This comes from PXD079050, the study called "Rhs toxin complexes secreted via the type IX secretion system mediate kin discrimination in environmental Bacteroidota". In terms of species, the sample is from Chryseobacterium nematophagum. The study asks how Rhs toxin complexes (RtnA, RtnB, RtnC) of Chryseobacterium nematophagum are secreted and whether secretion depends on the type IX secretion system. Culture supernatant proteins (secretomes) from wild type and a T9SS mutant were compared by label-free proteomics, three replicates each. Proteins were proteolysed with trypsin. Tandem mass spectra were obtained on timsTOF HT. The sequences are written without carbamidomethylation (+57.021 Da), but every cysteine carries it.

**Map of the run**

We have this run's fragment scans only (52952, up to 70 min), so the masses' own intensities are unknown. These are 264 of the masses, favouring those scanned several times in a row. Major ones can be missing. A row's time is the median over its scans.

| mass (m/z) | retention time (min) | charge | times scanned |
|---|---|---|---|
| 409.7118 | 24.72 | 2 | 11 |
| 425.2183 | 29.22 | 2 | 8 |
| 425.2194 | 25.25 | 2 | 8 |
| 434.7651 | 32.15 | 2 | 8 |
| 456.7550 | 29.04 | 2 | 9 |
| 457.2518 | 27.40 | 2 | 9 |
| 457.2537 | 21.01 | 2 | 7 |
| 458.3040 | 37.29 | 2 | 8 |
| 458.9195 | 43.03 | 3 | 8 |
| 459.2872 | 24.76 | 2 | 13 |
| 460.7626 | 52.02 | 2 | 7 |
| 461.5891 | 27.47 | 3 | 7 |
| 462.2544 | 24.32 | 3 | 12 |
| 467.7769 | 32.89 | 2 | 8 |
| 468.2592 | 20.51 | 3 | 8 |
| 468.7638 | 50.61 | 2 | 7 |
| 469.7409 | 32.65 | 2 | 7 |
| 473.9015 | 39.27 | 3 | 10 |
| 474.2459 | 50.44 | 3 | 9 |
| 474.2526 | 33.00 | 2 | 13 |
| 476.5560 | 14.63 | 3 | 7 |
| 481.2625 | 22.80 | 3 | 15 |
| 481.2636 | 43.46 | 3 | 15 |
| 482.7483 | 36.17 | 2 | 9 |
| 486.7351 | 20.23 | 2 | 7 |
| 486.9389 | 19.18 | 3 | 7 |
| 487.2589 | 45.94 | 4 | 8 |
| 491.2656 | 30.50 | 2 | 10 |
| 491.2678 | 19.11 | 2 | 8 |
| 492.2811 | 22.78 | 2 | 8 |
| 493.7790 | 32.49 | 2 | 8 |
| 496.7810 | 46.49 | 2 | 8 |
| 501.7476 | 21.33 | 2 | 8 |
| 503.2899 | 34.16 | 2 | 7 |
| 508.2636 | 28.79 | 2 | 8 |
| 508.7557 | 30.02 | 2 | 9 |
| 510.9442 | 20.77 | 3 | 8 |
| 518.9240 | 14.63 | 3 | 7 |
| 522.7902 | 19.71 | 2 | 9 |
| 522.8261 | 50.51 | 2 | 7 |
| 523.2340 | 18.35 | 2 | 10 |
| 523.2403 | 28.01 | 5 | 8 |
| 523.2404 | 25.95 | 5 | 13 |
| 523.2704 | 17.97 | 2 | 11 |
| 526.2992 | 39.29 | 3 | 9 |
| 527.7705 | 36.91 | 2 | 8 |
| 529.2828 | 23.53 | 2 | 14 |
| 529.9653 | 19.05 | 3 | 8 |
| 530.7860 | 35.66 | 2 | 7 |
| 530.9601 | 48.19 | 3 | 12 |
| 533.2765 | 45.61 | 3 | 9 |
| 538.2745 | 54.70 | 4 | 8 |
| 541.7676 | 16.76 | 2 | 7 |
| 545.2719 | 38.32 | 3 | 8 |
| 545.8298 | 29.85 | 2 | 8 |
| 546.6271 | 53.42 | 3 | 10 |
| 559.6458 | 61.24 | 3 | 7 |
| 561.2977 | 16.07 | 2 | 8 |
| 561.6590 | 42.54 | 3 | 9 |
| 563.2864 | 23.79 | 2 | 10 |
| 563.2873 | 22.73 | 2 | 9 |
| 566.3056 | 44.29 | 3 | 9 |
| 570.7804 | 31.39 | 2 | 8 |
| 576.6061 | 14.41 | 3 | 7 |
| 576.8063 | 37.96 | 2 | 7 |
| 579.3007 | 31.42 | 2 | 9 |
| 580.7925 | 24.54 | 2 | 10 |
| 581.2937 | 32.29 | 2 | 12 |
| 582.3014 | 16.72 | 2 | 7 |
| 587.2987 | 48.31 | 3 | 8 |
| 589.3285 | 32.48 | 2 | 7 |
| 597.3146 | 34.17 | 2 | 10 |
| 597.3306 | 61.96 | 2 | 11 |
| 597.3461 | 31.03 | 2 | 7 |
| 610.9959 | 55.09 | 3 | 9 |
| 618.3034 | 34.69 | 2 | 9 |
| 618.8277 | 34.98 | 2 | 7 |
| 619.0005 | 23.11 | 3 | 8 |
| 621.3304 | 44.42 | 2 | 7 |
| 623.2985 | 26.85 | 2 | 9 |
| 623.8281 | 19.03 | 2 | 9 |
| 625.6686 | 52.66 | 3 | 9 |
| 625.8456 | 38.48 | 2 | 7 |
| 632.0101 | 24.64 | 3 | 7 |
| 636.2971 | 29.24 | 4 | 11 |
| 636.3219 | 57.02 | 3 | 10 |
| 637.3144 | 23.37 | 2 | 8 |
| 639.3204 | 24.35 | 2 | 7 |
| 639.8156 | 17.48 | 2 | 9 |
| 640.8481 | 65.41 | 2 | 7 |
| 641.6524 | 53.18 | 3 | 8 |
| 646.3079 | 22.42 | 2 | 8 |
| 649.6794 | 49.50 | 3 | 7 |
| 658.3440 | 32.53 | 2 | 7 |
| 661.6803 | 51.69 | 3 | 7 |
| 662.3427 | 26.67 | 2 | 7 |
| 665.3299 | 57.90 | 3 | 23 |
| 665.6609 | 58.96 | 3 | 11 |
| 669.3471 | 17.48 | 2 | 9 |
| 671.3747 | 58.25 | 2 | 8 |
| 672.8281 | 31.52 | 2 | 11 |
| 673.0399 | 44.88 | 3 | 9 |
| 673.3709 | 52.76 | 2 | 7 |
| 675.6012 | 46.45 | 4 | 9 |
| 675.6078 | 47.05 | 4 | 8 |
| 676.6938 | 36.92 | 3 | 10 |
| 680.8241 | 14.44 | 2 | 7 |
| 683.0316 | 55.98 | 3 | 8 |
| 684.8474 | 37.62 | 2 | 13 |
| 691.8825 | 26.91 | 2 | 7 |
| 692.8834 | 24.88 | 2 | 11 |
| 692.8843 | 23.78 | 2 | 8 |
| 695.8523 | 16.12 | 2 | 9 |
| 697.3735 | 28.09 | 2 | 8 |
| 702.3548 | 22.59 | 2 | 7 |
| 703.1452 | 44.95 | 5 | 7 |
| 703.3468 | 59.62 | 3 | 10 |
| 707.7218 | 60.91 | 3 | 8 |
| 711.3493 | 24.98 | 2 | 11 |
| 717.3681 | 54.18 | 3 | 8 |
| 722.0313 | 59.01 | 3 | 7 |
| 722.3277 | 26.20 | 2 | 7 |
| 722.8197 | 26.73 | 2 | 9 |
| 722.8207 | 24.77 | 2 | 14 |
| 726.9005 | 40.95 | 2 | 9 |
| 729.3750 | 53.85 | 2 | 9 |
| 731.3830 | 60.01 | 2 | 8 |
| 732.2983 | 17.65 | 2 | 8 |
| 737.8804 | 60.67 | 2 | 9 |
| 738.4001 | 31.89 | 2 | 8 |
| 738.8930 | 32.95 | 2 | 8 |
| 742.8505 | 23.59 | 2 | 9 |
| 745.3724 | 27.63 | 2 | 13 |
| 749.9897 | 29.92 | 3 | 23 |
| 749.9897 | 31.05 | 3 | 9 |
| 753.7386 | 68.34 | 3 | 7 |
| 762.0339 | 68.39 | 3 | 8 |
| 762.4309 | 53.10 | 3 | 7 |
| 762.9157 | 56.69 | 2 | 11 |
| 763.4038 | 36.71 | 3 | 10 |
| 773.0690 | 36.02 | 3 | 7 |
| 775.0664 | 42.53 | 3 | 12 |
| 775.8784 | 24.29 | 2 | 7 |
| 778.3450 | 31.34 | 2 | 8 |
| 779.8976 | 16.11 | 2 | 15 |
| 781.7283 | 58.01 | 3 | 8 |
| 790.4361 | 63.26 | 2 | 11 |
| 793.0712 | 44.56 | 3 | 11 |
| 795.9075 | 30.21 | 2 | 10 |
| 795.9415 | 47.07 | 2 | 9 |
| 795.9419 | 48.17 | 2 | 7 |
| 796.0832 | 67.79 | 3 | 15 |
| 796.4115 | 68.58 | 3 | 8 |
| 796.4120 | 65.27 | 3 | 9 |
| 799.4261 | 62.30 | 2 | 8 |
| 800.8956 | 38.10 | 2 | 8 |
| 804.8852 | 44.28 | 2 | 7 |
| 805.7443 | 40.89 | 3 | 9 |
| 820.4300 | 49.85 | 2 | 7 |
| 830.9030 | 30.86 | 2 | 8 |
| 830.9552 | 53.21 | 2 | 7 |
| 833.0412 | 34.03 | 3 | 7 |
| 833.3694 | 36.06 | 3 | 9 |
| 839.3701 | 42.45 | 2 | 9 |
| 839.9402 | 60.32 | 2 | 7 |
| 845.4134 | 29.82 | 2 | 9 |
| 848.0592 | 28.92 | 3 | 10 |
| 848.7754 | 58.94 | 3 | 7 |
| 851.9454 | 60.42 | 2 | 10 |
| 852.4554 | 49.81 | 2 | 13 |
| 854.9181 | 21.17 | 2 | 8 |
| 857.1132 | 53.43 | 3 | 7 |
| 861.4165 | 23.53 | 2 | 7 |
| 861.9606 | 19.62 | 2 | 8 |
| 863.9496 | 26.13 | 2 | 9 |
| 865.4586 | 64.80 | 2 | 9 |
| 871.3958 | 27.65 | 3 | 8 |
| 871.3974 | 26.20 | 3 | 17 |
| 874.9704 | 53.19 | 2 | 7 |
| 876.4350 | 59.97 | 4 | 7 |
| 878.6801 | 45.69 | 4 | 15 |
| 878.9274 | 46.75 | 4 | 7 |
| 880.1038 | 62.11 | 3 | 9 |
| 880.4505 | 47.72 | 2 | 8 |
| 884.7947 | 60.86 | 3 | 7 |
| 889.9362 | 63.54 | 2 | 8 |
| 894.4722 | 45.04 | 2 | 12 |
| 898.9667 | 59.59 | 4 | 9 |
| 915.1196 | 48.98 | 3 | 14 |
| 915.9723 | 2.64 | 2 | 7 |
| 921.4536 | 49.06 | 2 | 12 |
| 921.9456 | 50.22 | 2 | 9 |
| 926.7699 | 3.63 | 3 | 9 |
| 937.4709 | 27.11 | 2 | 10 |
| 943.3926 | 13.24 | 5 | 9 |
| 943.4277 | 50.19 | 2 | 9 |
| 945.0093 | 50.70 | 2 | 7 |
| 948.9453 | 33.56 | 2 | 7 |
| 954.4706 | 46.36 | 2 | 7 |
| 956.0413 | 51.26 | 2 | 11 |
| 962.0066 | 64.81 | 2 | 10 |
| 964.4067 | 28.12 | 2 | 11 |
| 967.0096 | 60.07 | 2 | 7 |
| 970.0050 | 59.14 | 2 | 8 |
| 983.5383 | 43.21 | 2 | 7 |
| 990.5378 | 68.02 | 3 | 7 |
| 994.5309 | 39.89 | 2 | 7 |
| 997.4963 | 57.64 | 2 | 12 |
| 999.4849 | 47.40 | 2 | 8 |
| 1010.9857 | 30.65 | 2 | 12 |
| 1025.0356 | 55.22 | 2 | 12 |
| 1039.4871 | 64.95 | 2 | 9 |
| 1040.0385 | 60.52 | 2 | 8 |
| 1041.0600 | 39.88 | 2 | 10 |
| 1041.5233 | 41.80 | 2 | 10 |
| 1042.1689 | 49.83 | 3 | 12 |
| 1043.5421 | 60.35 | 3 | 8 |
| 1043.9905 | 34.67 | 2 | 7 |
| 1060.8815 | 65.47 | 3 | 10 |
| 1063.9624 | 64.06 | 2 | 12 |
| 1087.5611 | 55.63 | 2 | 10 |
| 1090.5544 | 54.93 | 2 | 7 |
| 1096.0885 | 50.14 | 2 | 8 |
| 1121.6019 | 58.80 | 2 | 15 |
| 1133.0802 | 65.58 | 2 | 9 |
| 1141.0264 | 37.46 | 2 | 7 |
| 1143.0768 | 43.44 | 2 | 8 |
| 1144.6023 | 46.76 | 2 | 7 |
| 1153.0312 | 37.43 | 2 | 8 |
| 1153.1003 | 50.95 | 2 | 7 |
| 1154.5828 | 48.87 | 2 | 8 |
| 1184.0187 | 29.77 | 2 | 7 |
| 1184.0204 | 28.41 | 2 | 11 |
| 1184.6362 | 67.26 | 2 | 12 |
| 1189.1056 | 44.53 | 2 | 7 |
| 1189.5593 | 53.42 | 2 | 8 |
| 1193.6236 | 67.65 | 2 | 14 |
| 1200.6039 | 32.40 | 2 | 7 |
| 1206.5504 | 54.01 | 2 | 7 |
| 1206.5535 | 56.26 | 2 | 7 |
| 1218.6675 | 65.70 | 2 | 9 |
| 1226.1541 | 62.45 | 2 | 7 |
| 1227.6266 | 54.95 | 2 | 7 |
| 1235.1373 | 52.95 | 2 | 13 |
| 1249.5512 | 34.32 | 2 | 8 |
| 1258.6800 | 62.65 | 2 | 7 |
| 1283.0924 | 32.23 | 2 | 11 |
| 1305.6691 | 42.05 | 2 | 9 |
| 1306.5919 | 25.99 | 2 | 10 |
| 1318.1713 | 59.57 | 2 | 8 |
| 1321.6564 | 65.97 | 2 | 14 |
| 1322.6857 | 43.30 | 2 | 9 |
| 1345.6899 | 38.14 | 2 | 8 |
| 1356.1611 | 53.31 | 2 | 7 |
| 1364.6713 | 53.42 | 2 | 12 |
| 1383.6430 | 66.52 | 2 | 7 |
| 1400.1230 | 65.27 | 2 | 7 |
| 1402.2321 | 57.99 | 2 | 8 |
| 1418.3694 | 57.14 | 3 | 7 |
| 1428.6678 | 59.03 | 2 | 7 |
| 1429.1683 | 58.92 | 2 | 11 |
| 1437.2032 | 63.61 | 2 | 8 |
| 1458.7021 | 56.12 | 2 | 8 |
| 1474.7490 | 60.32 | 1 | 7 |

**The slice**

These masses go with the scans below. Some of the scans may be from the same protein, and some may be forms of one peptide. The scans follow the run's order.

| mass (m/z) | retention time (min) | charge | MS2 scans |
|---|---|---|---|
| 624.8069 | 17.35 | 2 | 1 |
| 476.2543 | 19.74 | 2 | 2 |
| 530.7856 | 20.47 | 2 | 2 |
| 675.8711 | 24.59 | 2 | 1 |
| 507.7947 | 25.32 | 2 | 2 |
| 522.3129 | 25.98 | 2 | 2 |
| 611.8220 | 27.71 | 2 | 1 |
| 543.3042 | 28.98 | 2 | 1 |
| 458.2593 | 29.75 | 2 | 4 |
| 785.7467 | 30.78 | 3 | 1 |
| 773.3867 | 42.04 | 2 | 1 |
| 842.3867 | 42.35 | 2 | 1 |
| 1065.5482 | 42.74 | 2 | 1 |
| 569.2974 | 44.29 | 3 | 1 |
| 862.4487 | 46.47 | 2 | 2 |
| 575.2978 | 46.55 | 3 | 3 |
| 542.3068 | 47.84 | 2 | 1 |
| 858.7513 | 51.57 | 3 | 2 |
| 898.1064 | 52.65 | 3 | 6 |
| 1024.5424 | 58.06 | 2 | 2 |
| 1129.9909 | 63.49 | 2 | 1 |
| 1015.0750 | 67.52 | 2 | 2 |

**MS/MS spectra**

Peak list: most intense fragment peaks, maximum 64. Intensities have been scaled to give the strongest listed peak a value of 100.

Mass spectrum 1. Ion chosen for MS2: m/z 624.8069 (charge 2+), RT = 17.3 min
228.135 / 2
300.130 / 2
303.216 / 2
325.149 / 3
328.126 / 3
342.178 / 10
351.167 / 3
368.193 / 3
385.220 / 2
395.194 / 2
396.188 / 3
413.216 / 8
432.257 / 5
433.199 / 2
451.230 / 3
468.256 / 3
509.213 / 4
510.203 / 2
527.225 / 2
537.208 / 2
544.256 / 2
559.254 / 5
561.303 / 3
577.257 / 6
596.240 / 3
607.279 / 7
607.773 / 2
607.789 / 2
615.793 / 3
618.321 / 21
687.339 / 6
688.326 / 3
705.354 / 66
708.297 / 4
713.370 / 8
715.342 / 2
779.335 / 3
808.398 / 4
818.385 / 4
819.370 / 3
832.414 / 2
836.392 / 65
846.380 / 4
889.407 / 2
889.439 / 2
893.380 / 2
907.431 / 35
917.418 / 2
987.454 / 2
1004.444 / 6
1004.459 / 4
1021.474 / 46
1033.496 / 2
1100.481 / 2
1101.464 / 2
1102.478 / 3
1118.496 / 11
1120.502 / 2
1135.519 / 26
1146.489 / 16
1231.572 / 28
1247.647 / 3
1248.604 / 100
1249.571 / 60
Peak identities: y2 at 303.216, y3 at 432.257, y4 at 561.303, y5 at 618.321, y6 at 705.354, y7 at 836.392, y8 at 907.431, y9 at 1021.474, y10 at 1135.519, b2 at 228.135, b3 at 342.178, b4 at 413.216, b5 at 544.256, y6-H2O at 687.339, y6-NH3 at 688.326, y7-H2O at 818.385, y7-NH3 at 819.370, y9-NH3 at 1004.444, y10-NH3 at 1118.496, y10-H2O++ at 559.254, b3-NH3 at 325.149, b4-NH3 at 396.188, b5-NH3 at 527.225, a4 at 385.220, p at 1248.604, internal-NNA at 300.130
Peptide call: LNNAMSGEERK
P(correct): 99%
Competing matches: none in contention

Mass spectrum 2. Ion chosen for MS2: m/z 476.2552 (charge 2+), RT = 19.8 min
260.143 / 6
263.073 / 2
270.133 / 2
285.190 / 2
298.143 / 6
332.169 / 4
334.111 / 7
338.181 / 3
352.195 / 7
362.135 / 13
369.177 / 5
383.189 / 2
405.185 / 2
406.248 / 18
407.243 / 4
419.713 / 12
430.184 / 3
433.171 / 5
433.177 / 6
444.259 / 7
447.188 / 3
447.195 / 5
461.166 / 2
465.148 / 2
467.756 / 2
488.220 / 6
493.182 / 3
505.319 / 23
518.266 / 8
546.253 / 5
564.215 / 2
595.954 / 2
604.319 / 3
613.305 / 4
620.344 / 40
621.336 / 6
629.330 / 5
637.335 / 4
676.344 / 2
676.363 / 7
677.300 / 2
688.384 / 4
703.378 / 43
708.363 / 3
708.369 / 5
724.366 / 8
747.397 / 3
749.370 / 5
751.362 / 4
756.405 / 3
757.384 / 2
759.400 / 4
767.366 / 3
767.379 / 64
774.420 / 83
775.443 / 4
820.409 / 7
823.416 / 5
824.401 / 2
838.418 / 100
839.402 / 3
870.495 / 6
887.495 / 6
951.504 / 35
Peak identities: y3 at 406.248, y4 at 505.319, y5 at 620.344, y6 at 767.379, y7 at 838.418, y7++ at 419.713, b4 at 447.188, b6 at 677.300, y6-CH4SO at 703.378, y6-H2O at 749.370, y7-CH4SO at 774.420, y7-H2O at 820.409, b6-CH4SO at 613.305, p-CH4SO++ at 444.259, p at 951.504, internal-MK at 260.143, internal-M(ox)DV at 362.135, internal-AM(ox)DV at 433.177, internal-M(ox)DVM at 493.182
Peptide call: LAM(ox)DVMKK
P(correct): 99%
Competing matches: none in contention

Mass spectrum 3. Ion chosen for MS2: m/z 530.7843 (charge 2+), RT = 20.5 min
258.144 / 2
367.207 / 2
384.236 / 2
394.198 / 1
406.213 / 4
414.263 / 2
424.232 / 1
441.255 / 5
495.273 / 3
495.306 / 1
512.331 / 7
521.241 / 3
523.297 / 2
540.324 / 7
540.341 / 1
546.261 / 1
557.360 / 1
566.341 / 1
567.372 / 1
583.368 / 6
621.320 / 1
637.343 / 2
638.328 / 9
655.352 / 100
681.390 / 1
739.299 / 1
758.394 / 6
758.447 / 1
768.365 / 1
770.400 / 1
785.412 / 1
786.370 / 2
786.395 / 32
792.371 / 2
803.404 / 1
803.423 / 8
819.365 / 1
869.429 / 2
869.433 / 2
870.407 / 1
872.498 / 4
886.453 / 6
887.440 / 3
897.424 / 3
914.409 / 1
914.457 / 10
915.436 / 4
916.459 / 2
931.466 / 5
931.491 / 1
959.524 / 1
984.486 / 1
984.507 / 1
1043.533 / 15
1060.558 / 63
Peak identities: y3 at 406.213, y4 at 521.241, b3 at 384.236, b4 at 441.255, b5 at 540.324, b6 at 655.352, b7 at 786.395, b8 at 914.457, y2-NH3 at 258.144, y8-H2O at 886.453, y8-NH3 at 887.440, b3-NH3 at 367.207, b4-NH3 at 424.232, b5-NH3 at 523.297, b6-H2O at 637.343, b6-NH3 at 638.328, b8-NH3 at 897.424, a5 at 512.331, a7 at 758.394, p at 1060.558
Peptide call: RLNGVDMQK
P(correct): 99%
Competing matches: none in contention

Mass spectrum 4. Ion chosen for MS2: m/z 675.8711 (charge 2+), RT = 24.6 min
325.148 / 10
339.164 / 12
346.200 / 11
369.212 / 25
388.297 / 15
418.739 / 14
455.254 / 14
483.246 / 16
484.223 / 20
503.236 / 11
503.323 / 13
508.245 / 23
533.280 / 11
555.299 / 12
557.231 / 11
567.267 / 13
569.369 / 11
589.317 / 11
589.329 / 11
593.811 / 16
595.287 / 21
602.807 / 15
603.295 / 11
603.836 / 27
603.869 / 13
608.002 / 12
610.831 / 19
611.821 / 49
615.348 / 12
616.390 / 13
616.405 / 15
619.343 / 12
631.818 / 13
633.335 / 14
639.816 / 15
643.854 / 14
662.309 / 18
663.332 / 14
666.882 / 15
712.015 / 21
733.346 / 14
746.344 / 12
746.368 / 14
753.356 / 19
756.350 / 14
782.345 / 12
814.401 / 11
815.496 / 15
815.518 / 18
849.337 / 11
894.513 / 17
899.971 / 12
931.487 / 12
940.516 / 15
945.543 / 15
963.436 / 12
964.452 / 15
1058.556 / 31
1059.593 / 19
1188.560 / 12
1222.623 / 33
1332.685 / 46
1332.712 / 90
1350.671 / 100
Peak identities: y3 at 388.297, y4 at 503.323, y5 at 616.405, y7 at 815.496, y10 at 1222.623, y10++ at 611.821, b8 at 963.436, b10++ at 602.807, y10-NH3++ at 603.295, b10-H2O++ at 593.811
Peptide call: KYDEAQLDKLK
P(correct): 99%
Competing matches: none in contention

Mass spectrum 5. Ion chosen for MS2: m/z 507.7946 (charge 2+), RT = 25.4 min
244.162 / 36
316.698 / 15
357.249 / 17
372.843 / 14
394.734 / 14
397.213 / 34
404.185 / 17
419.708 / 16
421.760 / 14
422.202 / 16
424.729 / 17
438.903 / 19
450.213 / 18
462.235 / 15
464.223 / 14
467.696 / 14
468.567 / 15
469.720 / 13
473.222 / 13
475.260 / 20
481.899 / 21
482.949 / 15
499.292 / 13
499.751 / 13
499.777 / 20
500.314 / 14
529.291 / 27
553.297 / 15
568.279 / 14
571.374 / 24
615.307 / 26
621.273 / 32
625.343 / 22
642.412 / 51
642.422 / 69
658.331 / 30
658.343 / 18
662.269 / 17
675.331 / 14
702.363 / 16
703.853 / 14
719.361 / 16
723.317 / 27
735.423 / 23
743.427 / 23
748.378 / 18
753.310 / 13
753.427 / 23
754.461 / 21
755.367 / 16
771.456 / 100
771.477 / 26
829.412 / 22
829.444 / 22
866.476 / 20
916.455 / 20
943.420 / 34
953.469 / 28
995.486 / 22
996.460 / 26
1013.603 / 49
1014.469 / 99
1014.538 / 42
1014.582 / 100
Peak identities: y2 at 244.162, y3 at 357.249, y5 at 571.374, y6 at 642.422, y7 at 771.456, b6 at 658.343, b7-H2O at 753.427, p at 1014.582
Peptide call: DKEATILPK
P(correct): 98%
Competing matches: none in contention

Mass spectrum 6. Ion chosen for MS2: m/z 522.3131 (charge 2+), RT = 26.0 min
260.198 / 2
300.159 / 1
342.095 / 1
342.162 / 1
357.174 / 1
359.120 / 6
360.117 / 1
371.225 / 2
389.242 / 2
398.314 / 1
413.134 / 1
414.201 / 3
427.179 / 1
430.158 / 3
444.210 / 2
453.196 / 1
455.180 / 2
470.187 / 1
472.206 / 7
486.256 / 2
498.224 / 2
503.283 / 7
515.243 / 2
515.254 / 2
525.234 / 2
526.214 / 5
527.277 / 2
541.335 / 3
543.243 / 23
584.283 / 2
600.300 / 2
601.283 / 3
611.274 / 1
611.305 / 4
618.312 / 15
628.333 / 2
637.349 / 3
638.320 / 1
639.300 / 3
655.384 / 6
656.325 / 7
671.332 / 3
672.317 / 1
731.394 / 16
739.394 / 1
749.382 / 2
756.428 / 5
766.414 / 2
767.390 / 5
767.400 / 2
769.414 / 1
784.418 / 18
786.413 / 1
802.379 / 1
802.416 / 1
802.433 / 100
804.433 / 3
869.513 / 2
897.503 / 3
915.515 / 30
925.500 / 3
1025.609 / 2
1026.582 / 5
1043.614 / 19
Peak identities: y2 at 260.198, y3 at 389.242, y4 at 503.283, y5 at 618.312, y6 at 731.394, y7 at 802.433, y8 at 915.515, b5 at 541.335, b6 at 655.384, b7 at 784.418, b8 at 897.503, y3-H2O at 371.225, y4-NH3 at 486.256, y5-H2O at 600.300, y5-NH3 at 601.283, b7-H2O at 766.414, b7-NH3 at 767.390, a7 at 756.428, a8 at 869.513, p at 1043.614, internal-NEI at 357.174, internal-DNE at 359.120, internal-AIDN at 414.201, internal-IDNE at 472.206
Peptide call: KIAIDNEIK
P(correct): 99%
Competing matches: none in contention

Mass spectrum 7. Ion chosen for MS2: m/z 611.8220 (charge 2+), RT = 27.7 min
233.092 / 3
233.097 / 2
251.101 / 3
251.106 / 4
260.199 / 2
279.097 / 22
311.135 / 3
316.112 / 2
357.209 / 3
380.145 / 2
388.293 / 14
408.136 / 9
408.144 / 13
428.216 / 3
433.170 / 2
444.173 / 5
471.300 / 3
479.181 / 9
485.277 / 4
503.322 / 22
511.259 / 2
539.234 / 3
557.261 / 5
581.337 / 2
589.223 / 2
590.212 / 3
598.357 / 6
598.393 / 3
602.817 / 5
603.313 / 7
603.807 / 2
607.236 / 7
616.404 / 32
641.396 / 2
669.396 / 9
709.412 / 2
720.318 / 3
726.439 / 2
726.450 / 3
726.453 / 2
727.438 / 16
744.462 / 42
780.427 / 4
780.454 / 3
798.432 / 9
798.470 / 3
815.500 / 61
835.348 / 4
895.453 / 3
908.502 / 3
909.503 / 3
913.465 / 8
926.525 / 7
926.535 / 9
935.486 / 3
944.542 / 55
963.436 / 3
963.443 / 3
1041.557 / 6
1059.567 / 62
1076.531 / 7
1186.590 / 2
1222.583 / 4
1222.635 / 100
Compared with scan 4, the neutral mass is about 128.10 Da lighter. Recurring here: that scan's y3, y4, y5 and y7. Moved by the same mass: scan 4's b8 to 835.348 (b7 here).
Peak identities: y2 at 260.199, y3 at 388.293, y4 at 503.322, y5 at 616.404, y6 at 744.462, y7 at 815.500, y8 at 944.542, y9 at 1059.567, b2 at 279.097, b3 at 408.144, b4 at 479.181, b5 at 607.236, b6 at 720.318, b7 at 835.348, b8 at 963.443, b9 at 1076.531, y5-H2O at 598.393, y6-H2O at 726.450, y6-NH3 at 727.438, y7-NH3 at 798.470, y8-H2O at 926.535, y9-H2O at 1041.557, b5-H2O at 589.223, b5-NH3 at 590.212, a2 at 251.101, a3 at 380.145, p-H2O++ at 602.817, p-NH3++ at 603.313, p at 1222.635, internal-DEA at 316.112, internal-AQLD at 428.216, internal-DEAQ at 444.173
Peptide call: YDEAQLDKLK
P(correct): 99%
Competing matches: none in contention

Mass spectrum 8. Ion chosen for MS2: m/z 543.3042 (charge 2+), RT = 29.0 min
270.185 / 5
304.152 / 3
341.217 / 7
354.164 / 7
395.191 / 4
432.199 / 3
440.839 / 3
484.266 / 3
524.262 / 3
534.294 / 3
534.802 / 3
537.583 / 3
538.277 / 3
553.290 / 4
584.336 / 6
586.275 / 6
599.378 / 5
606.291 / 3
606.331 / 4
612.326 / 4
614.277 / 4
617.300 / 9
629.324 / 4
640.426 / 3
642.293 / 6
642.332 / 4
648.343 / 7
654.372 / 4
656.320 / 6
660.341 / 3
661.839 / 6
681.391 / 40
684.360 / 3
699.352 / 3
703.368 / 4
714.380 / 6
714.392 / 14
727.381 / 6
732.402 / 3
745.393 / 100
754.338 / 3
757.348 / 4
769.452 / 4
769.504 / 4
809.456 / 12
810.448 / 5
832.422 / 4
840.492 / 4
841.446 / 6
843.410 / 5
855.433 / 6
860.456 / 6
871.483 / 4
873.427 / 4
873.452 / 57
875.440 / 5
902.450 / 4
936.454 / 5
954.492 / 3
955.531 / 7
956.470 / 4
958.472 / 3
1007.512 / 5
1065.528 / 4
Peak identities: y6 at 648.343, y7 at 745.393, y9 at 873.452, b3 at 270.185, b4 at 341.217, y7-CH4SO at 681.391, y7-H2O at 727.381, y9-CH4SO at 809.456, y9-H2O at 855.433, y10-H2O at 954.492, p-H2O++ at 534.294, p-NH3++ at 534.802
Peptide call: LVGAPPM(ox)SLGK
P(correct): 90%
Competing matches: none in contention

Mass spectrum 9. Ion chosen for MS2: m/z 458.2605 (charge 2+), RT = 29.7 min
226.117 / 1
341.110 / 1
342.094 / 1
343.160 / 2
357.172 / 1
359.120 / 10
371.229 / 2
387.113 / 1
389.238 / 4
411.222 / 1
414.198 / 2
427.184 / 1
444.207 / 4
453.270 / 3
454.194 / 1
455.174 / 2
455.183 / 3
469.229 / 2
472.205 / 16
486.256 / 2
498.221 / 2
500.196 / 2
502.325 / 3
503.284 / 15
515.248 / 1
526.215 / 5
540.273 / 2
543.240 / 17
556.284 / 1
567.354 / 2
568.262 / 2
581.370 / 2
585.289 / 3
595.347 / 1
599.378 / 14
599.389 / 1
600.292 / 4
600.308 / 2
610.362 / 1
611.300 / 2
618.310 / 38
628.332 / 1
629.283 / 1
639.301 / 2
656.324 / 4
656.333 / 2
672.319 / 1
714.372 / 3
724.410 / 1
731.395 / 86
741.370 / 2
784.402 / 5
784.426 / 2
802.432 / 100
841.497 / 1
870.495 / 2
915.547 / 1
Relative to scan 6, the neutral mass is about 128.11 Da lighter. Shared peaks include that scan's y3, y4, y5, y6 and y7. Shifted by that mass: scan 6's b7 to 656.324 (b6 here).
Peak identities: y3 at 389.238, y4 at 503.284, y5 at 618.310, y6 at 731.395, y7 at 802.432, b6 at 656.324, y3-H2O at 371.229, y4-NH3 at 486.256, y6-NH3 at 714.372, y7-H2O at 784.426, b6-NH3 at 639.301, a6 at 628.332, internal-DNE-H2O at 341.110, internal-IDN at 343.160, internal-DNE at 359.120, internal-AIDN at 414.198, internal-IDNE at 472.205
Peptide call: IAIDNEIK
P(correct): 98%
Competing matches: none in contention

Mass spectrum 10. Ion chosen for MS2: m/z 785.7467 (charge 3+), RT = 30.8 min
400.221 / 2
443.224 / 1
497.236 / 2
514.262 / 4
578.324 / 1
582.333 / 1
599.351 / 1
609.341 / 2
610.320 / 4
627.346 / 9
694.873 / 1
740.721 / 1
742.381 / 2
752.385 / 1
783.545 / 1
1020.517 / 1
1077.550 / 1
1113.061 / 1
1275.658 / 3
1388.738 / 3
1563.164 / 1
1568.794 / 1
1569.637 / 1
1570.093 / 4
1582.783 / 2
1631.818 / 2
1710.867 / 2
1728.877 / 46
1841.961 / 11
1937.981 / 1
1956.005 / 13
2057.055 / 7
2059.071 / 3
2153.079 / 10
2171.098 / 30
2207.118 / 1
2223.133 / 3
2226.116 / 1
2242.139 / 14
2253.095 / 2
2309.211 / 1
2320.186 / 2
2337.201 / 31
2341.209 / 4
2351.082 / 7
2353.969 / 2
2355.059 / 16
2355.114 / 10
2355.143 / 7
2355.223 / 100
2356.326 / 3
Peak identities: y11 at 1275.658, y12 at 1388.738, y12++ at 694.873, y13++ at 752.385, y14 at 1631.818, y15 at 1728.877, y16 at 1841.961, y17 at 1956.005, y18 at 2057.055, y19 at 2171.098, y20 at 2242.139, b4 at 400.221, b5 at 514.262, b6 at 627.346, y15-H2O at 1710.867, y17-H2O at 1937.981, y18-NH3++ at 1020.517, y19-H2O at 2153.079, y20-NH3++ at 1113.061, b5-NH3 at 497.236, b6-H2O at 609.341, b6-NH3 at 610.320, a6 at 599.351, p at 2355.223, internal-NTNL at 443.224
Peptide call: IANTNLPQDISERPIDESSKK
P(correct): 99%
Competing matches: none in contention

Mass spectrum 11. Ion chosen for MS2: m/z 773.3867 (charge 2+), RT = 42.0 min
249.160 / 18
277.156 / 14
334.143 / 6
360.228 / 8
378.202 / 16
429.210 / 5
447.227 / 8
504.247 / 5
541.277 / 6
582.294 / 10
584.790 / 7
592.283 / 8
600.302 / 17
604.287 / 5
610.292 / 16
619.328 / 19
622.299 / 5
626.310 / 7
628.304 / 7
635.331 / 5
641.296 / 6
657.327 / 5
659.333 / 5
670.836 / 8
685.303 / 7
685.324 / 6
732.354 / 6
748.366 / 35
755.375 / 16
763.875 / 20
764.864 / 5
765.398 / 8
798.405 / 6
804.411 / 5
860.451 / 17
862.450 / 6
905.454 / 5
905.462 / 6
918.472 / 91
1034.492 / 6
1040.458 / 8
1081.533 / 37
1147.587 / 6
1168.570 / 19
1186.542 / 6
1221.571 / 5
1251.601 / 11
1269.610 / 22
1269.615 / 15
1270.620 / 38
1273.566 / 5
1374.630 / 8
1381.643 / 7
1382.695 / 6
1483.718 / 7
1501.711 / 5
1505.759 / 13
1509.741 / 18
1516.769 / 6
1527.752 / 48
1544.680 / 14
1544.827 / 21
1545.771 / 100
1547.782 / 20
Peak identities: y3 at 360.228, y5 at 619.328, y6 at 748.366, y8 at 918.472, y9 at 1081.533, y9++ at 541.277, y10 at 1168.570, y10++ at 584.790, y11 at 1269.615, y12 at 1382.695, b2 at 277.156, b3 at 378.202, b5 at 628.304, b6 at 685.324, b7 at 798.405, b10 at 1186.542, y11-H2O at 1251.601, y11-H2O++ at 626.310, b4-H2O at 447.227, b5-H2O at 610.292, b12-H2O at 1381.643, a2 at 249.160, a5 at 600.302, a6 at 657.327, p-NH3++ at 764.864, p at 1545.771
Peptide call: YLTSYGIEQMVNK
P(correct): 99%
Competing matches: none in contention

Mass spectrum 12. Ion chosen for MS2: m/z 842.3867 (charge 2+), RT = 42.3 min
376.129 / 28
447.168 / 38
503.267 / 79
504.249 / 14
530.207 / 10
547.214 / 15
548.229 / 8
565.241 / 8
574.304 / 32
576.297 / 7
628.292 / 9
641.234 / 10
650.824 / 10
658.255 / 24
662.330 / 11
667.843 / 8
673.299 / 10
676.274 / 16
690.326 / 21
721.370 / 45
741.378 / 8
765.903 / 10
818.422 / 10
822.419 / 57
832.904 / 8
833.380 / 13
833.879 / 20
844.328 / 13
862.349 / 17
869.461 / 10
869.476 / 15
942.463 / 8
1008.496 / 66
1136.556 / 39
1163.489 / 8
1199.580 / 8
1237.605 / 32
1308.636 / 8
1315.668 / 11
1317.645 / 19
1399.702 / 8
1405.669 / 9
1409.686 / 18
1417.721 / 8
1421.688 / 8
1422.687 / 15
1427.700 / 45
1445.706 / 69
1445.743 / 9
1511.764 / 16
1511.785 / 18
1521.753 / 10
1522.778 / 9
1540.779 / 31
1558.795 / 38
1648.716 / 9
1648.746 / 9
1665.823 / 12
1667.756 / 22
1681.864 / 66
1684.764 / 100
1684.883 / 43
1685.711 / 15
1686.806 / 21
Peak identities: y5 at 503.267, y6 at 574.304, y7 at 721.370, y8 at 822.419, y9 at 1008.496, y10 at 1136.556, y11 at 1237.605, y12 at 1308.636, y13 at 1422.687, b3 at 376.129, b4 at 447.168, b6 at 676.274, b7 at 862.349, y13-NH3 at 1405.669, b5-H2O at 530.207, b6-H2O at 658.255, b10-H2O at 1163.489, p-H2O++ at 833.380, p-NH3++ at 833.879
Peptide call: CTNATQWTFAPMGAK
P(correct): 99%
Competing matches: none in contention

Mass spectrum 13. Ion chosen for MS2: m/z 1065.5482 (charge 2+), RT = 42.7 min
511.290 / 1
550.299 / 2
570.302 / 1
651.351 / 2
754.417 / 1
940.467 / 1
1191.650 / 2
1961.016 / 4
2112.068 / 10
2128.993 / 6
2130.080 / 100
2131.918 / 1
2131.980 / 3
Peak identities: b5 at 550.299, b6 at 651.351, p at 2130.080
Peptide call: EGLHLTPEEIYSVNNSSLK
P(correct): 60%
Competing matches: none in contention

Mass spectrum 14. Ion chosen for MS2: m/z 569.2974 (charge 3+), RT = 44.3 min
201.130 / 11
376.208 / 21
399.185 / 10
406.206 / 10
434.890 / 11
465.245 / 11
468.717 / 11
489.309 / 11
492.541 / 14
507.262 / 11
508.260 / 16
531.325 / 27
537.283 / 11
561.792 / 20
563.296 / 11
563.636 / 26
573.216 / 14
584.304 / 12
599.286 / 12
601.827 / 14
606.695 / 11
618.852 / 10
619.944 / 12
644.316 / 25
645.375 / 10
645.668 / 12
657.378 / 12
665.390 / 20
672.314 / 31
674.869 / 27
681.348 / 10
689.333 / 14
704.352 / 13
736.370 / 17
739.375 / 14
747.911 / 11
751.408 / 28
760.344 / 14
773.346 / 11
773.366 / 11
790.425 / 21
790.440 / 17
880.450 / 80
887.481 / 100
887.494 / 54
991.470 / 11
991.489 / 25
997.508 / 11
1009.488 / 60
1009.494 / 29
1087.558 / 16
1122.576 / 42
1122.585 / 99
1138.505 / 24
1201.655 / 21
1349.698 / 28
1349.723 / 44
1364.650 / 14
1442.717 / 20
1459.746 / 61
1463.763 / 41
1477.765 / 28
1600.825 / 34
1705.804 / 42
Peak identities: y4 at 531.325, y6 at 751.408, y6++ at 376.208, y7 at 880.450, y8 at 1009.494, y9 at 1122.576, y9++ at 561.792, y11 at 1349.698, y12 at 1477.765, b5 at 584.304, y8-H2O at 991.489, y12-H2O at 1459.746, p-H2O+++ at 563.296
Peptide call: DLQNILEEGYEVKR
P(correct): 99%
Competing matches: none in contention

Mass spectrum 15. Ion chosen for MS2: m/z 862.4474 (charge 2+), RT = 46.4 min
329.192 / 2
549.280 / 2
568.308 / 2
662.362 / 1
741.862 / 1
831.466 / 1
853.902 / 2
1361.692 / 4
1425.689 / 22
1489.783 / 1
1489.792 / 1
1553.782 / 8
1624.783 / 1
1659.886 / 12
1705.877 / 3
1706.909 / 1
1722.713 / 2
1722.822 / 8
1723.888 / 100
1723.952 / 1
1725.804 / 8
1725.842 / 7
Peak identities: y3 at 329.192, y5 at 549.280, y6 at 662.362, y13 at 1425.689, y14 at 1553.782, b6 at 568.308, y13-CH4SO at 1361.692, y14-CH4SO at 1489.783, p at 1723.888
Peptide call: GIKPGDFSM(ox)ILGYPGR
P(correct): 90%
Competing matches: none in contention

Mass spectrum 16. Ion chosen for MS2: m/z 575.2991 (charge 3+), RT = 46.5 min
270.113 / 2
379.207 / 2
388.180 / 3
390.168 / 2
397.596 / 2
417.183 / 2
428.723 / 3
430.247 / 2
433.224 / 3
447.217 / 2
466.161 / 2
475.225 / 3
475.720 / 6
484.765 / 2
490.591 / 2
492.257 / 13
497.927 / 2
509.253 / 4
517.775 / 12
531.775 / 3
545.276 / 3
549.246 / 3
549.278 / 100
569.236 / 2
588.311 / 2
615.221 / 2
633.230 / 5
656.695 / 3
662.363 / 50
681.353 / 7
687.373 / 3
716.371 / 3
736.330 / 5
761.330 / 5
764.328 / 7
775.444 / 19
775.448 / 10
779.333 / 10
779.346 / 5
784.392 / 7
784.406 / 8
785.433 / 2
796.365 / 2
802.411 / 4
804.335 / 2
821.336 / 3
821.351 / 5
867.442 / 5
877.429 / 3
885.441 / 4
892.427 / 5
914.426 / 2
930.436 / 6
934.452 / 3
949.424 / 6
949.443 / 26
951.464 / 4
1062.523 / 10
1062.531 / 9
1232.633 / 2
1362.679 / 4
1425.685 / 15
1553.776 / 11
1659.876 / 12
The same neutral mass as scan 15, in a different charge state and at about the same time. The peaks in common include that scan's y5, y6, y13 and y14.
Peak identities: y4 at 492.257, y5 at 549.278, y6 at 662.363, y7 at 775.444, y13 at 1425.685, y14 at 1553.776, b8 at 802.411, b9 at 949.443, b9++ at 475.225, b10 at 1062.531, b10++ at 531.775, b11++ at 588.311, b12 at 1232.633, b8-H2O at 784.406
Peptide call: GIKPGDFSM(ox)ILGYPGR
P(correct): 90%
Competing matches: none in contention

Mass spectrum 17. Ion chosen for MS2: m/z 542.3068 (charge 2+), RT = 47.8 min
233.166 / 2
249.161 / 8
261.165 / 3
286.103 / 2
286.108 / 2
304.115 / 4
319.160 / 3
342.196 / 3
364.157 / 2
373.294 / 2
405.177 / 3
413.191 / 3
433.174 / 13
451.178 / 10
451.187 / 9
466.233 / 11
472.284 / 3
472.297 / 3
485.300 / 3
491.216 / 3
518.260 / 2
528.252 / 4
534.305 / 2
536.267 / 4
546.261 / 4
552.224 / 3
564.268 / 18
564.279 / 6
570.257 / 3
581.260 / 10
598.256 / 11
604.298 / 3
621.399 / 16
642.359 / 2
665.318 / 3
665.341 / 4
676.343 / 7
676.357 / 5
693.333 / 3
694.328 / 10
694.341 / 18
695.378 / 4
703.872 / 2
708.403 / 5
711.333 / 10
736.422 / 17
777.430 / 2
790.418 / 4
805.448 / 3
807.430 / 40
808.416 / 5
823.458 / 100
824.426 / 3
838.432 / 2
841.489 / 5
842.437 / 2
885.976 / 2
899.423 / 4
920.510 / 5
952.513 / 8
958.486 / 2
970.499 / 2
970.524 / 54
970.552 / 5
Peak identities: y5 at 621.399, y6 at 736.422, y7 at 823.458, y8 at 970.524, b2 at 261.165, b5 at 564.268, b6 at 711.333, b7 at 824.426, y7-H2O at 805.448, y8-H2O at 952.513, b5-H2O at 546.261, b6-H2O at 693.333, a2 at 233.166, internal-SDT-H2O at 286.103, internal-SDT at 304.115, internal-FSDT at 451.187
Peptide call: IFSDTFILK
P(correct): 99%
Competing matches: none in contention

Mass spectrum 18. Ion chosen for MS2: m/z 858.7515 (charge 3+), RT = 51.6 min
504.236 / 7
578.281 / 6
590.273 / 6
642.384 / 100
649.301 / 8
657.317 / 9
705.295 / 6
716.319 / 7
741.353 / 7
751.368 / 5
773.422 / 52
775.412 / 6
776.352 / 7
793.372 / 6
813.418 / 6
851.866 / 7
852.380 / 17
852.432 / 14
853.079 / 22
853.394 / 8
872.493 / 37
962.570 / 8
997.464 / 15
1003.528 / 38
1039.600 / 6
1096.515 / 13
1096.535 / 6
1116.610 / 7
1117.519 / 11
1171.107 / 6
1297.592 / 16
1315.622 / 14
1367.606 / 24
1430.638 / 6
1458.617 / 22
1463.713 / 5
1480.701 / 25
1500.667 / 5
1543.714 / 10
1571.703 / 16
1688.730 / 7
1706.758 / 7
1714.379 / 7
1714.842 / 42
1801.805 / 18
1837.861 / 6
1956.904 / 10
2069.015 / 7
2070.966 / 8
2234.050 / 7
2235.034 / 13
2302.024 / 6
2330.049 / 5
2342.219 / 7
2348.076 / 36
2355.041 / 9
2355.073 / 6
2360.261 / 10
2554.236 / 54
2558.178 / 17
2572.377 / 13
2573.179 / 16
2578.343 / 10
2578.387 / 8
Peak identities: y6 at 642.384, y7 at 773.422, y8 at 872.493, y9 at 1003.528, y10 at 1116.610, b8 at 997.464, b9 at 1096.535, b12 at 1458.617, b13 at 1571.703, b14++ at 851.866, b15 at 1801.805, a13 at 1543.714, p-NH3+++ at 853.079
Peptide call: TFNDKYDIVSDCIMVMPPTSIK
P(correct): 90%
Competing matches: none in contention

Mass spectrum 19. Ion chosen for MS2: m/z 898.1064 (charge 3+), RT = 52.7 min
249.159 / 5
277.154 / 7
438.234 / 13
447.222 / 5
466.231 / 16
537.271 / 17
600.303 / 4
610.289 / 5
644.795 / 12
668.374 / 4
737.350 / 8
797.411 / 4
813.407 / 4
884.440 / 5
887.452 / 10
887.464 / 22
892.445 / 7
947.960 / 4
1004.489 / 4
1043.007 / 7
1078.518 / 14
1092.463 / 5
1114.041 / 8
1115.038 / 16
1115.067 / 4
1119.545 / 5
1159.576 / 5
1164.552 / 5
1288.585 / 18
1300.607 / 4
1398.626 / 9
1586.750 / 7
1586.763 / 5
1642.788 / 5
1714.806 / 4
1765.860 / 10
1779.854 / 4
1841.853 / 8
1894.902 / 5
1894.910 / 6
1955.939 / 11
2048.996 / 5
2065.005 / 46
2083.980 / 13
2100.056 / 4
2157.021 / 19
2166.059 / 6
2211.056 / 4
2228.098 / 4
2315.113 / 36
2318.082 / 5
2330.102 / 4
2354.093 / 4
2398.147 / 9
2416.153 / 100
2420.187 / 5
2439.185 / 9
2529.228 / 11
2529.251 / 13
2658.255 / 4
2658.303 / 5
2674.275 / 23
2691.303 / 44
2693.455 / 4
Against scan 11, the neutral mass is about 1146.54 Da heavier. The peaks in common include that scan's b2. Shifted by that mass: that scan's y5 to 1765.860 (y15 here), y6 to 1894.902 (y16 here), y8 to 2065.005 (y18 here), y9 to 2228.098 (y19 here), y10 to 2315.113 (y20 here).
Peak identities: y8 at 887.464, y15 at 1765.860, y16 at 1894.902, y16++ at 947.960, y17++ at 1004.489, y18 at 2065.005, y19 at 2228.098, y20 at 2315.113, y21 at 2416.153, y22 at 2529.228, b2 at 277.154, b14 at 1642.788, y19-NH3 at 2211.056, y21-H2O at 2398.147, b4-H2O at 447.222, b5-H2O at 610.289, b17-H2O at 1955.939, a2 at 249.159, p-NH3+++ at 892.445
Peptide call: YLTSYGIEQMVNKDYPAWVEASK
P(correct): 90%
Competing matches: none in contention

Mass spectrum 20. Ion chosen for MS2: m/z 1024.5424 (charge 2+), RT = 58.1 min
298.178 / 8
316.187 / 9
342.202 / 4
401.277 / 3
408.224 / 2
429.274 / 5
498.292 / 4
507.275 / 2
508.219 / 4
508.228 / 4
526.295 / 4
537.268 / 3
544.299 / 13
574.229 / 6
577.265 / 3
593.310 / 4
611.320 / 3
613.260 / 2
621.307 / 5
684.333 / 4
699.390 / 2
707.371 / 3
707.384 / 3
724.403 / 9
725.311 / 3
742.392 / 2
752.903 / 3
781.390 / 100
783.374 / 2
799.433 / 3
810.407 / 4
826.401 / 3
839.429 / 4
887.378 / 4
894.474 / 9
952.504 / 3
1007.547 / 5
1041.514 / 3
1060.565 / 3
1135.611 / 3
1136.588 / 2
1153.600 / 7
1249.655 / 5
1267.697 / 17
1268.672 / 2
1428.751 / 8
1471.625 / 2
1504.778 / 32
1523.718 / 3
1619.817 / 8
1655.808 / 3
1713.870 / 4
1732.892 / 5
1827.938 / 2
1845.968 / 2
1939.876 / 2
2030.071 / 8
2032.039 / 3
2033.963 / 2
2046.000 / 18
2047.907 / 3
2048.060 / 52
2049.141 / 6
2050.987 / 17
Peak identities: y3 at 408.224, y4 at 537.268, y5 at 684.333, y6 at 781.390, y7 at 894.474, y8 at 1007.547, y9 at 1135.611, y10 at 1249.655, y13 at 1504.778, y13++ at 752.903, y14 at 1619.817, y14++ at 810.407, y15 at 1732.892, y16 at 1845.968, b3 at 316.187, b4 at 429.274, b5 at 544.299, b7 at 742.392, b8 at 799.433, b10 at 1041.514, b12 at 1267.697, y16-H2O at 1827.938, b3-H2O at 298.178, b5-H2O at 526.295, b11-H2O at 1136.588, a4 at 401.277, p at 2048.060, internal-LID at 342.202
Peptide call: TTLIDPTGNQLIPFENFK
P(correct): 99%
Competing matches: none in contention

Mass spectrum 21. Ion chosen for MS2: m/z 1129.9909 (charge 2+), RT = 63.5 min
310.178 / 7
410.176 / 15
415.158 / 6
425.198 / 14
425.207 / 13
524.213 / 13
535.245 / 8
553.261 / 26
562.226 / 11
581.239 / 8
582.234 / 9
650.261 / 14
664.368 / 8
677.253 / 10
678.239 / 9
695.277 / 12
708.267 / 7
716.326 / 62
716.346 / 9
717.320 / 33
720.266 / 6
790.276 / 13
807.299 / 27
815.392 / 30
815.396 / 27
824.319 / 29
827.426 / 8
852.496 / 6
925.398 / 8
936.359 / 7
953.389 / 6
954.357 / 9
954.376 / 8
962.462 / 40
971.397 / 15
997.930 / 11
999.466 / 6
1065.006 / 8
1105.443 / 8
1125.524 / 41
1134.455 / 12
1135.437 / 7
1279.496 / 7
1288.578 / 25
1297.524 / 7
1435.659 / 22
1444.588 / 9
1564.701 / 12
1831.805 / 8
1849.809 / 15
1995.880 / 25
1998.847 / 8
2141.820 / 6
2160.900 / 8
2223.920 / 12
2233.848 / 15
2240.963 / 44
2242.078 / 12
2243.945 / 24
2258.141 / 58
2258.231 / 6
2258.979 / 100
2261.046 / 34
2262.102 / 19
Peak identities: y2 at 310.178, y3 at 425.207, y4 at 553.261, y5 at 716.326, y6 at 815.392, y7 at 962.462, y8 at 1125.524, y9 at 1288.578, y10 at 1435.659, y11 at 1564.701, y14 at 1849.809, y14++ at 925.398, b3 at 410.176, b4 at 524.213, b5 at 581.239, b6 at 695.277, b7 at 824.319, b8 at 971.397, b9 at 1134.455, b10 at 1297.524, b11 at 1444.588, y4-H2O at 535.245, y14-H2O at 1831.805, b6-NH3 at 678.239, b7-NH3 at 807.299, b8-H2O at 953.389, b8-NH3 at 954.357, b10-H2O at 1279.496, p at 2258.979, internal-NGNE at 415.158
Peptide call: DFFNGNEFYYFVYQDYK
P(correct): 99%
Competing matches: none in contention

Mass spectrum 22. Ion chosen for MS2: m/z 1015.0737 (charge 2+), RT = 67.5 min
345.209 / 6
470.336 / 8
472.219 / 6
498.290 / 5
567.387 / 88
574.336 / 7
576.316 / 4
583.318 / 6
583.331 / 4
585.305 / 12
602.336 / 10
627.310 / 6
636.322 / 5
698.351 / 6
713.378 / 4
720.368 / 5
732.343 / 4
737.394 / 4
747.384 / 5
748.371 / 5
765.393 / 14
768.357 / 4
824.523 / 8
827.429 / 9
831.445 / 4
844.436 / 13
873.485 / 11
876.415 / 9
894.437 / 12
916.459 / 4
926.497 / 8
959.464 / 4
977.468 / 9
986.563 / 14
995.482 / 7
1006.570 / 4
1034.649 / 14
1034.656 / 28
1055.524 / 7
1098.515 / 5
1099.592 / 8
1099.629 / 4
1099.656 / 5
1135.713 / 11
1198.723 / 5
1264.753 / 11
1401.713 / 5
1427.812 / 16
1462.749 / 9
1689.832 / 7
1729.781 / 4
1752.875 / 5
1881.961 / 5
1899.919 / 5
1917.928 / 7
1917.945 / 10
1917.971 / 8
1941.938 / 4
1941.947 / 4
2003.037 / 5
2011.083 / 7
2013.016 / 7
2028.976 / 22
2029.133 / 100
Peak identities: y4 at 470.336, y5 at 567.387, y8 at 824.523, y10 at 1034.656, y11 at 1135.713, y12 at 1264.753, y13 at 1427.812, y18++ at 986.563, b6 at 602.336, b7 at 765.393, b8 at 894.437, b9 at 995.482, b14 at 1462.749, b5-NH3 at 472.219, b6-NH3 at 585.305, b7-H2O at 747.384, b7-NH3 at 748.371, b8-H2O at 876.415, b9-H2O at 977.468, a6 at 574.336, a7 at 737.394, p-NH3++ at 1006.570, p at 2029.133
Peptide call: GLGFNLYETPLSGIPPILK
P(correct): 90%
Competing matches: none in contention
Probable co-eluting peptide: LAGGGNFVQPLM(ox)ADNNGGLVLLGMVIQPTK, 3+, precursor 1014.21. Ions: b9 at 844.436, y8 at 873.485, y10 at 1099.656, y11 at 1198.723, b20 at 1941.947

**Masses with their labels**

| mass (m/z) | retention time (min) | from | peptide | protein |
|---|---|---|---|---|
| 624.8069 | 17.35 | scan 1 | LNNAMSGEERK | Dipeptidyl-peptidase (A0A3M7LFP6) |
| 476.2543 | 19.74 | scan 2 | LAM(ox)DVMKK | Dipeptidyl-peptidase (A0A3M7LFP6) |
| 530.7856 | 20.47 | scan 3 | RLNGVDMQK | Dipeptidyl-peptidase (A0A3M7LFP6) |
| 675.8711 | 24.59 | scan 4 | KYDEAQLDKLK | Uncharacterized protein (A0A3M7TLR5) |
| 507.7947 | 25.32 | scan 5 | DKEATILPK | Uncharacterized protein (A0A3M7TLR5) |
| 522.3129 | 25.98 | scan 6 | KIAIDNEIK | Dipeptidyl-peptidase (A0A3M7LFP6) |
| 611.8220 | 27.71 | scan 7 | YDEAQLDKLK | Uncharacterized protein (A0A3M7TLR5) |
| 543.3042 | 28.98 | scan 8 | LVGAPPM(ox)SLGK | Dipeptidyl-peptidase (A0A3M7LFP6) |
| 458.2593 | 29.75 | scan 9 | IAIDNEIK | Dipeptidyl-peptidase (A0A3M7LFP6) |
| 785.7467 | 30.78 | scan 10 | IANTNLPQDISERPIDESSKK | Uncharacterized protein (A0A3M7TLR5) |
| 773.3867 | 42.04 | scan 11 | YLTSYGIEQMVNK | Dipeptidyl-peptidase (A0A3M7LFP6) |
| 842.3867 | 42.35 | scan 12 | CTNATQWTFAPMGAK | Uncharacterized protein (A0A3M7TLR5) |
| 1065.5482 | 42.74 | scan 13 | EGLHLTPEEIYSVNNSSLK (uncertain) | Dipeptidyl-peptidase (A0A3M7LFP6), if the peptide is right |
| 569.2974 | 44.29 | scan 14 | DLQNILEEGYEVKR | WG repeat-containing protein (A0A3M7LFD6) |
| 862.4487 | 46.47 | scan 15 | GIKPGDFSM(ox)ILGYPGR | Dipeptidyl-peptidase (A0A3M7LFP6) |
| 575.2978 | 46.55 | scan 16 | GIKPGDFSM(ox)ILGYPGR | Dipeptidyl-peptidase (A0A3M7LFP6) |
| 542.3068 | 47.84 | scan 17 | IFSDTFILK | WG repeat-containing protein (A0A3M7LFD6) |
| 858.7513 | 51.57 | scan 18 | TFNDKYDIVSDCIMVMPPTSIK | Uncharacterized protein (A0A3M7TLR5) |
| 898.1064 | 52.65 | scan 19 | YLTSYGIEQMVNKDYPAWVEASK | Dipeptidyl-peptidase (A0A3M7LFP6) |
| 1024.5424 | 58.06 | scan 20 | TTLIDPTGNQLIPFENFK | WG repeat-containing protein (A0A3M7LFD6) |
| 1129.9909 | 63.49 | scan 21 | DFFNGNEFYYFVYQDYK | Dipeptidyl-peptidase (A0A3M7LFP6) |
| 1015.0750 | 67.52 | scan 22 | GLGFNLYETPLSGIPPILK | Nucleosidase (A0A3M7LF72) |

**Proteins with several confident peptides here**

- Scans 1, 2, 3, 6, 8, 9, 11, 15, 16, 19 and 21: 10 peptides of Dipeptidyl-peptidase (D1632_02590, A0A3M7LFP6). These scans cover residues 31-39, 138-156, 174-190, 194-204, 256-271 and 275-305 of its 733 residues. Scan 13 may belong here too.
- Scans 4, 5, 7, 10, 12 and 18: 6 peptides of Uncharacterized protein (D1631_16090, A0A3M7TLR5). These scans cover residues 26-56, 68-82, 96-104 and 114-135 of its 146 residues.
- Scans 14, 17 and 20: 3 peptides of WG repeat-containing protein (D1632_02170, A0A3M7LFD6). These scans cover residues 91-108 and 344-366 of its 497 residues.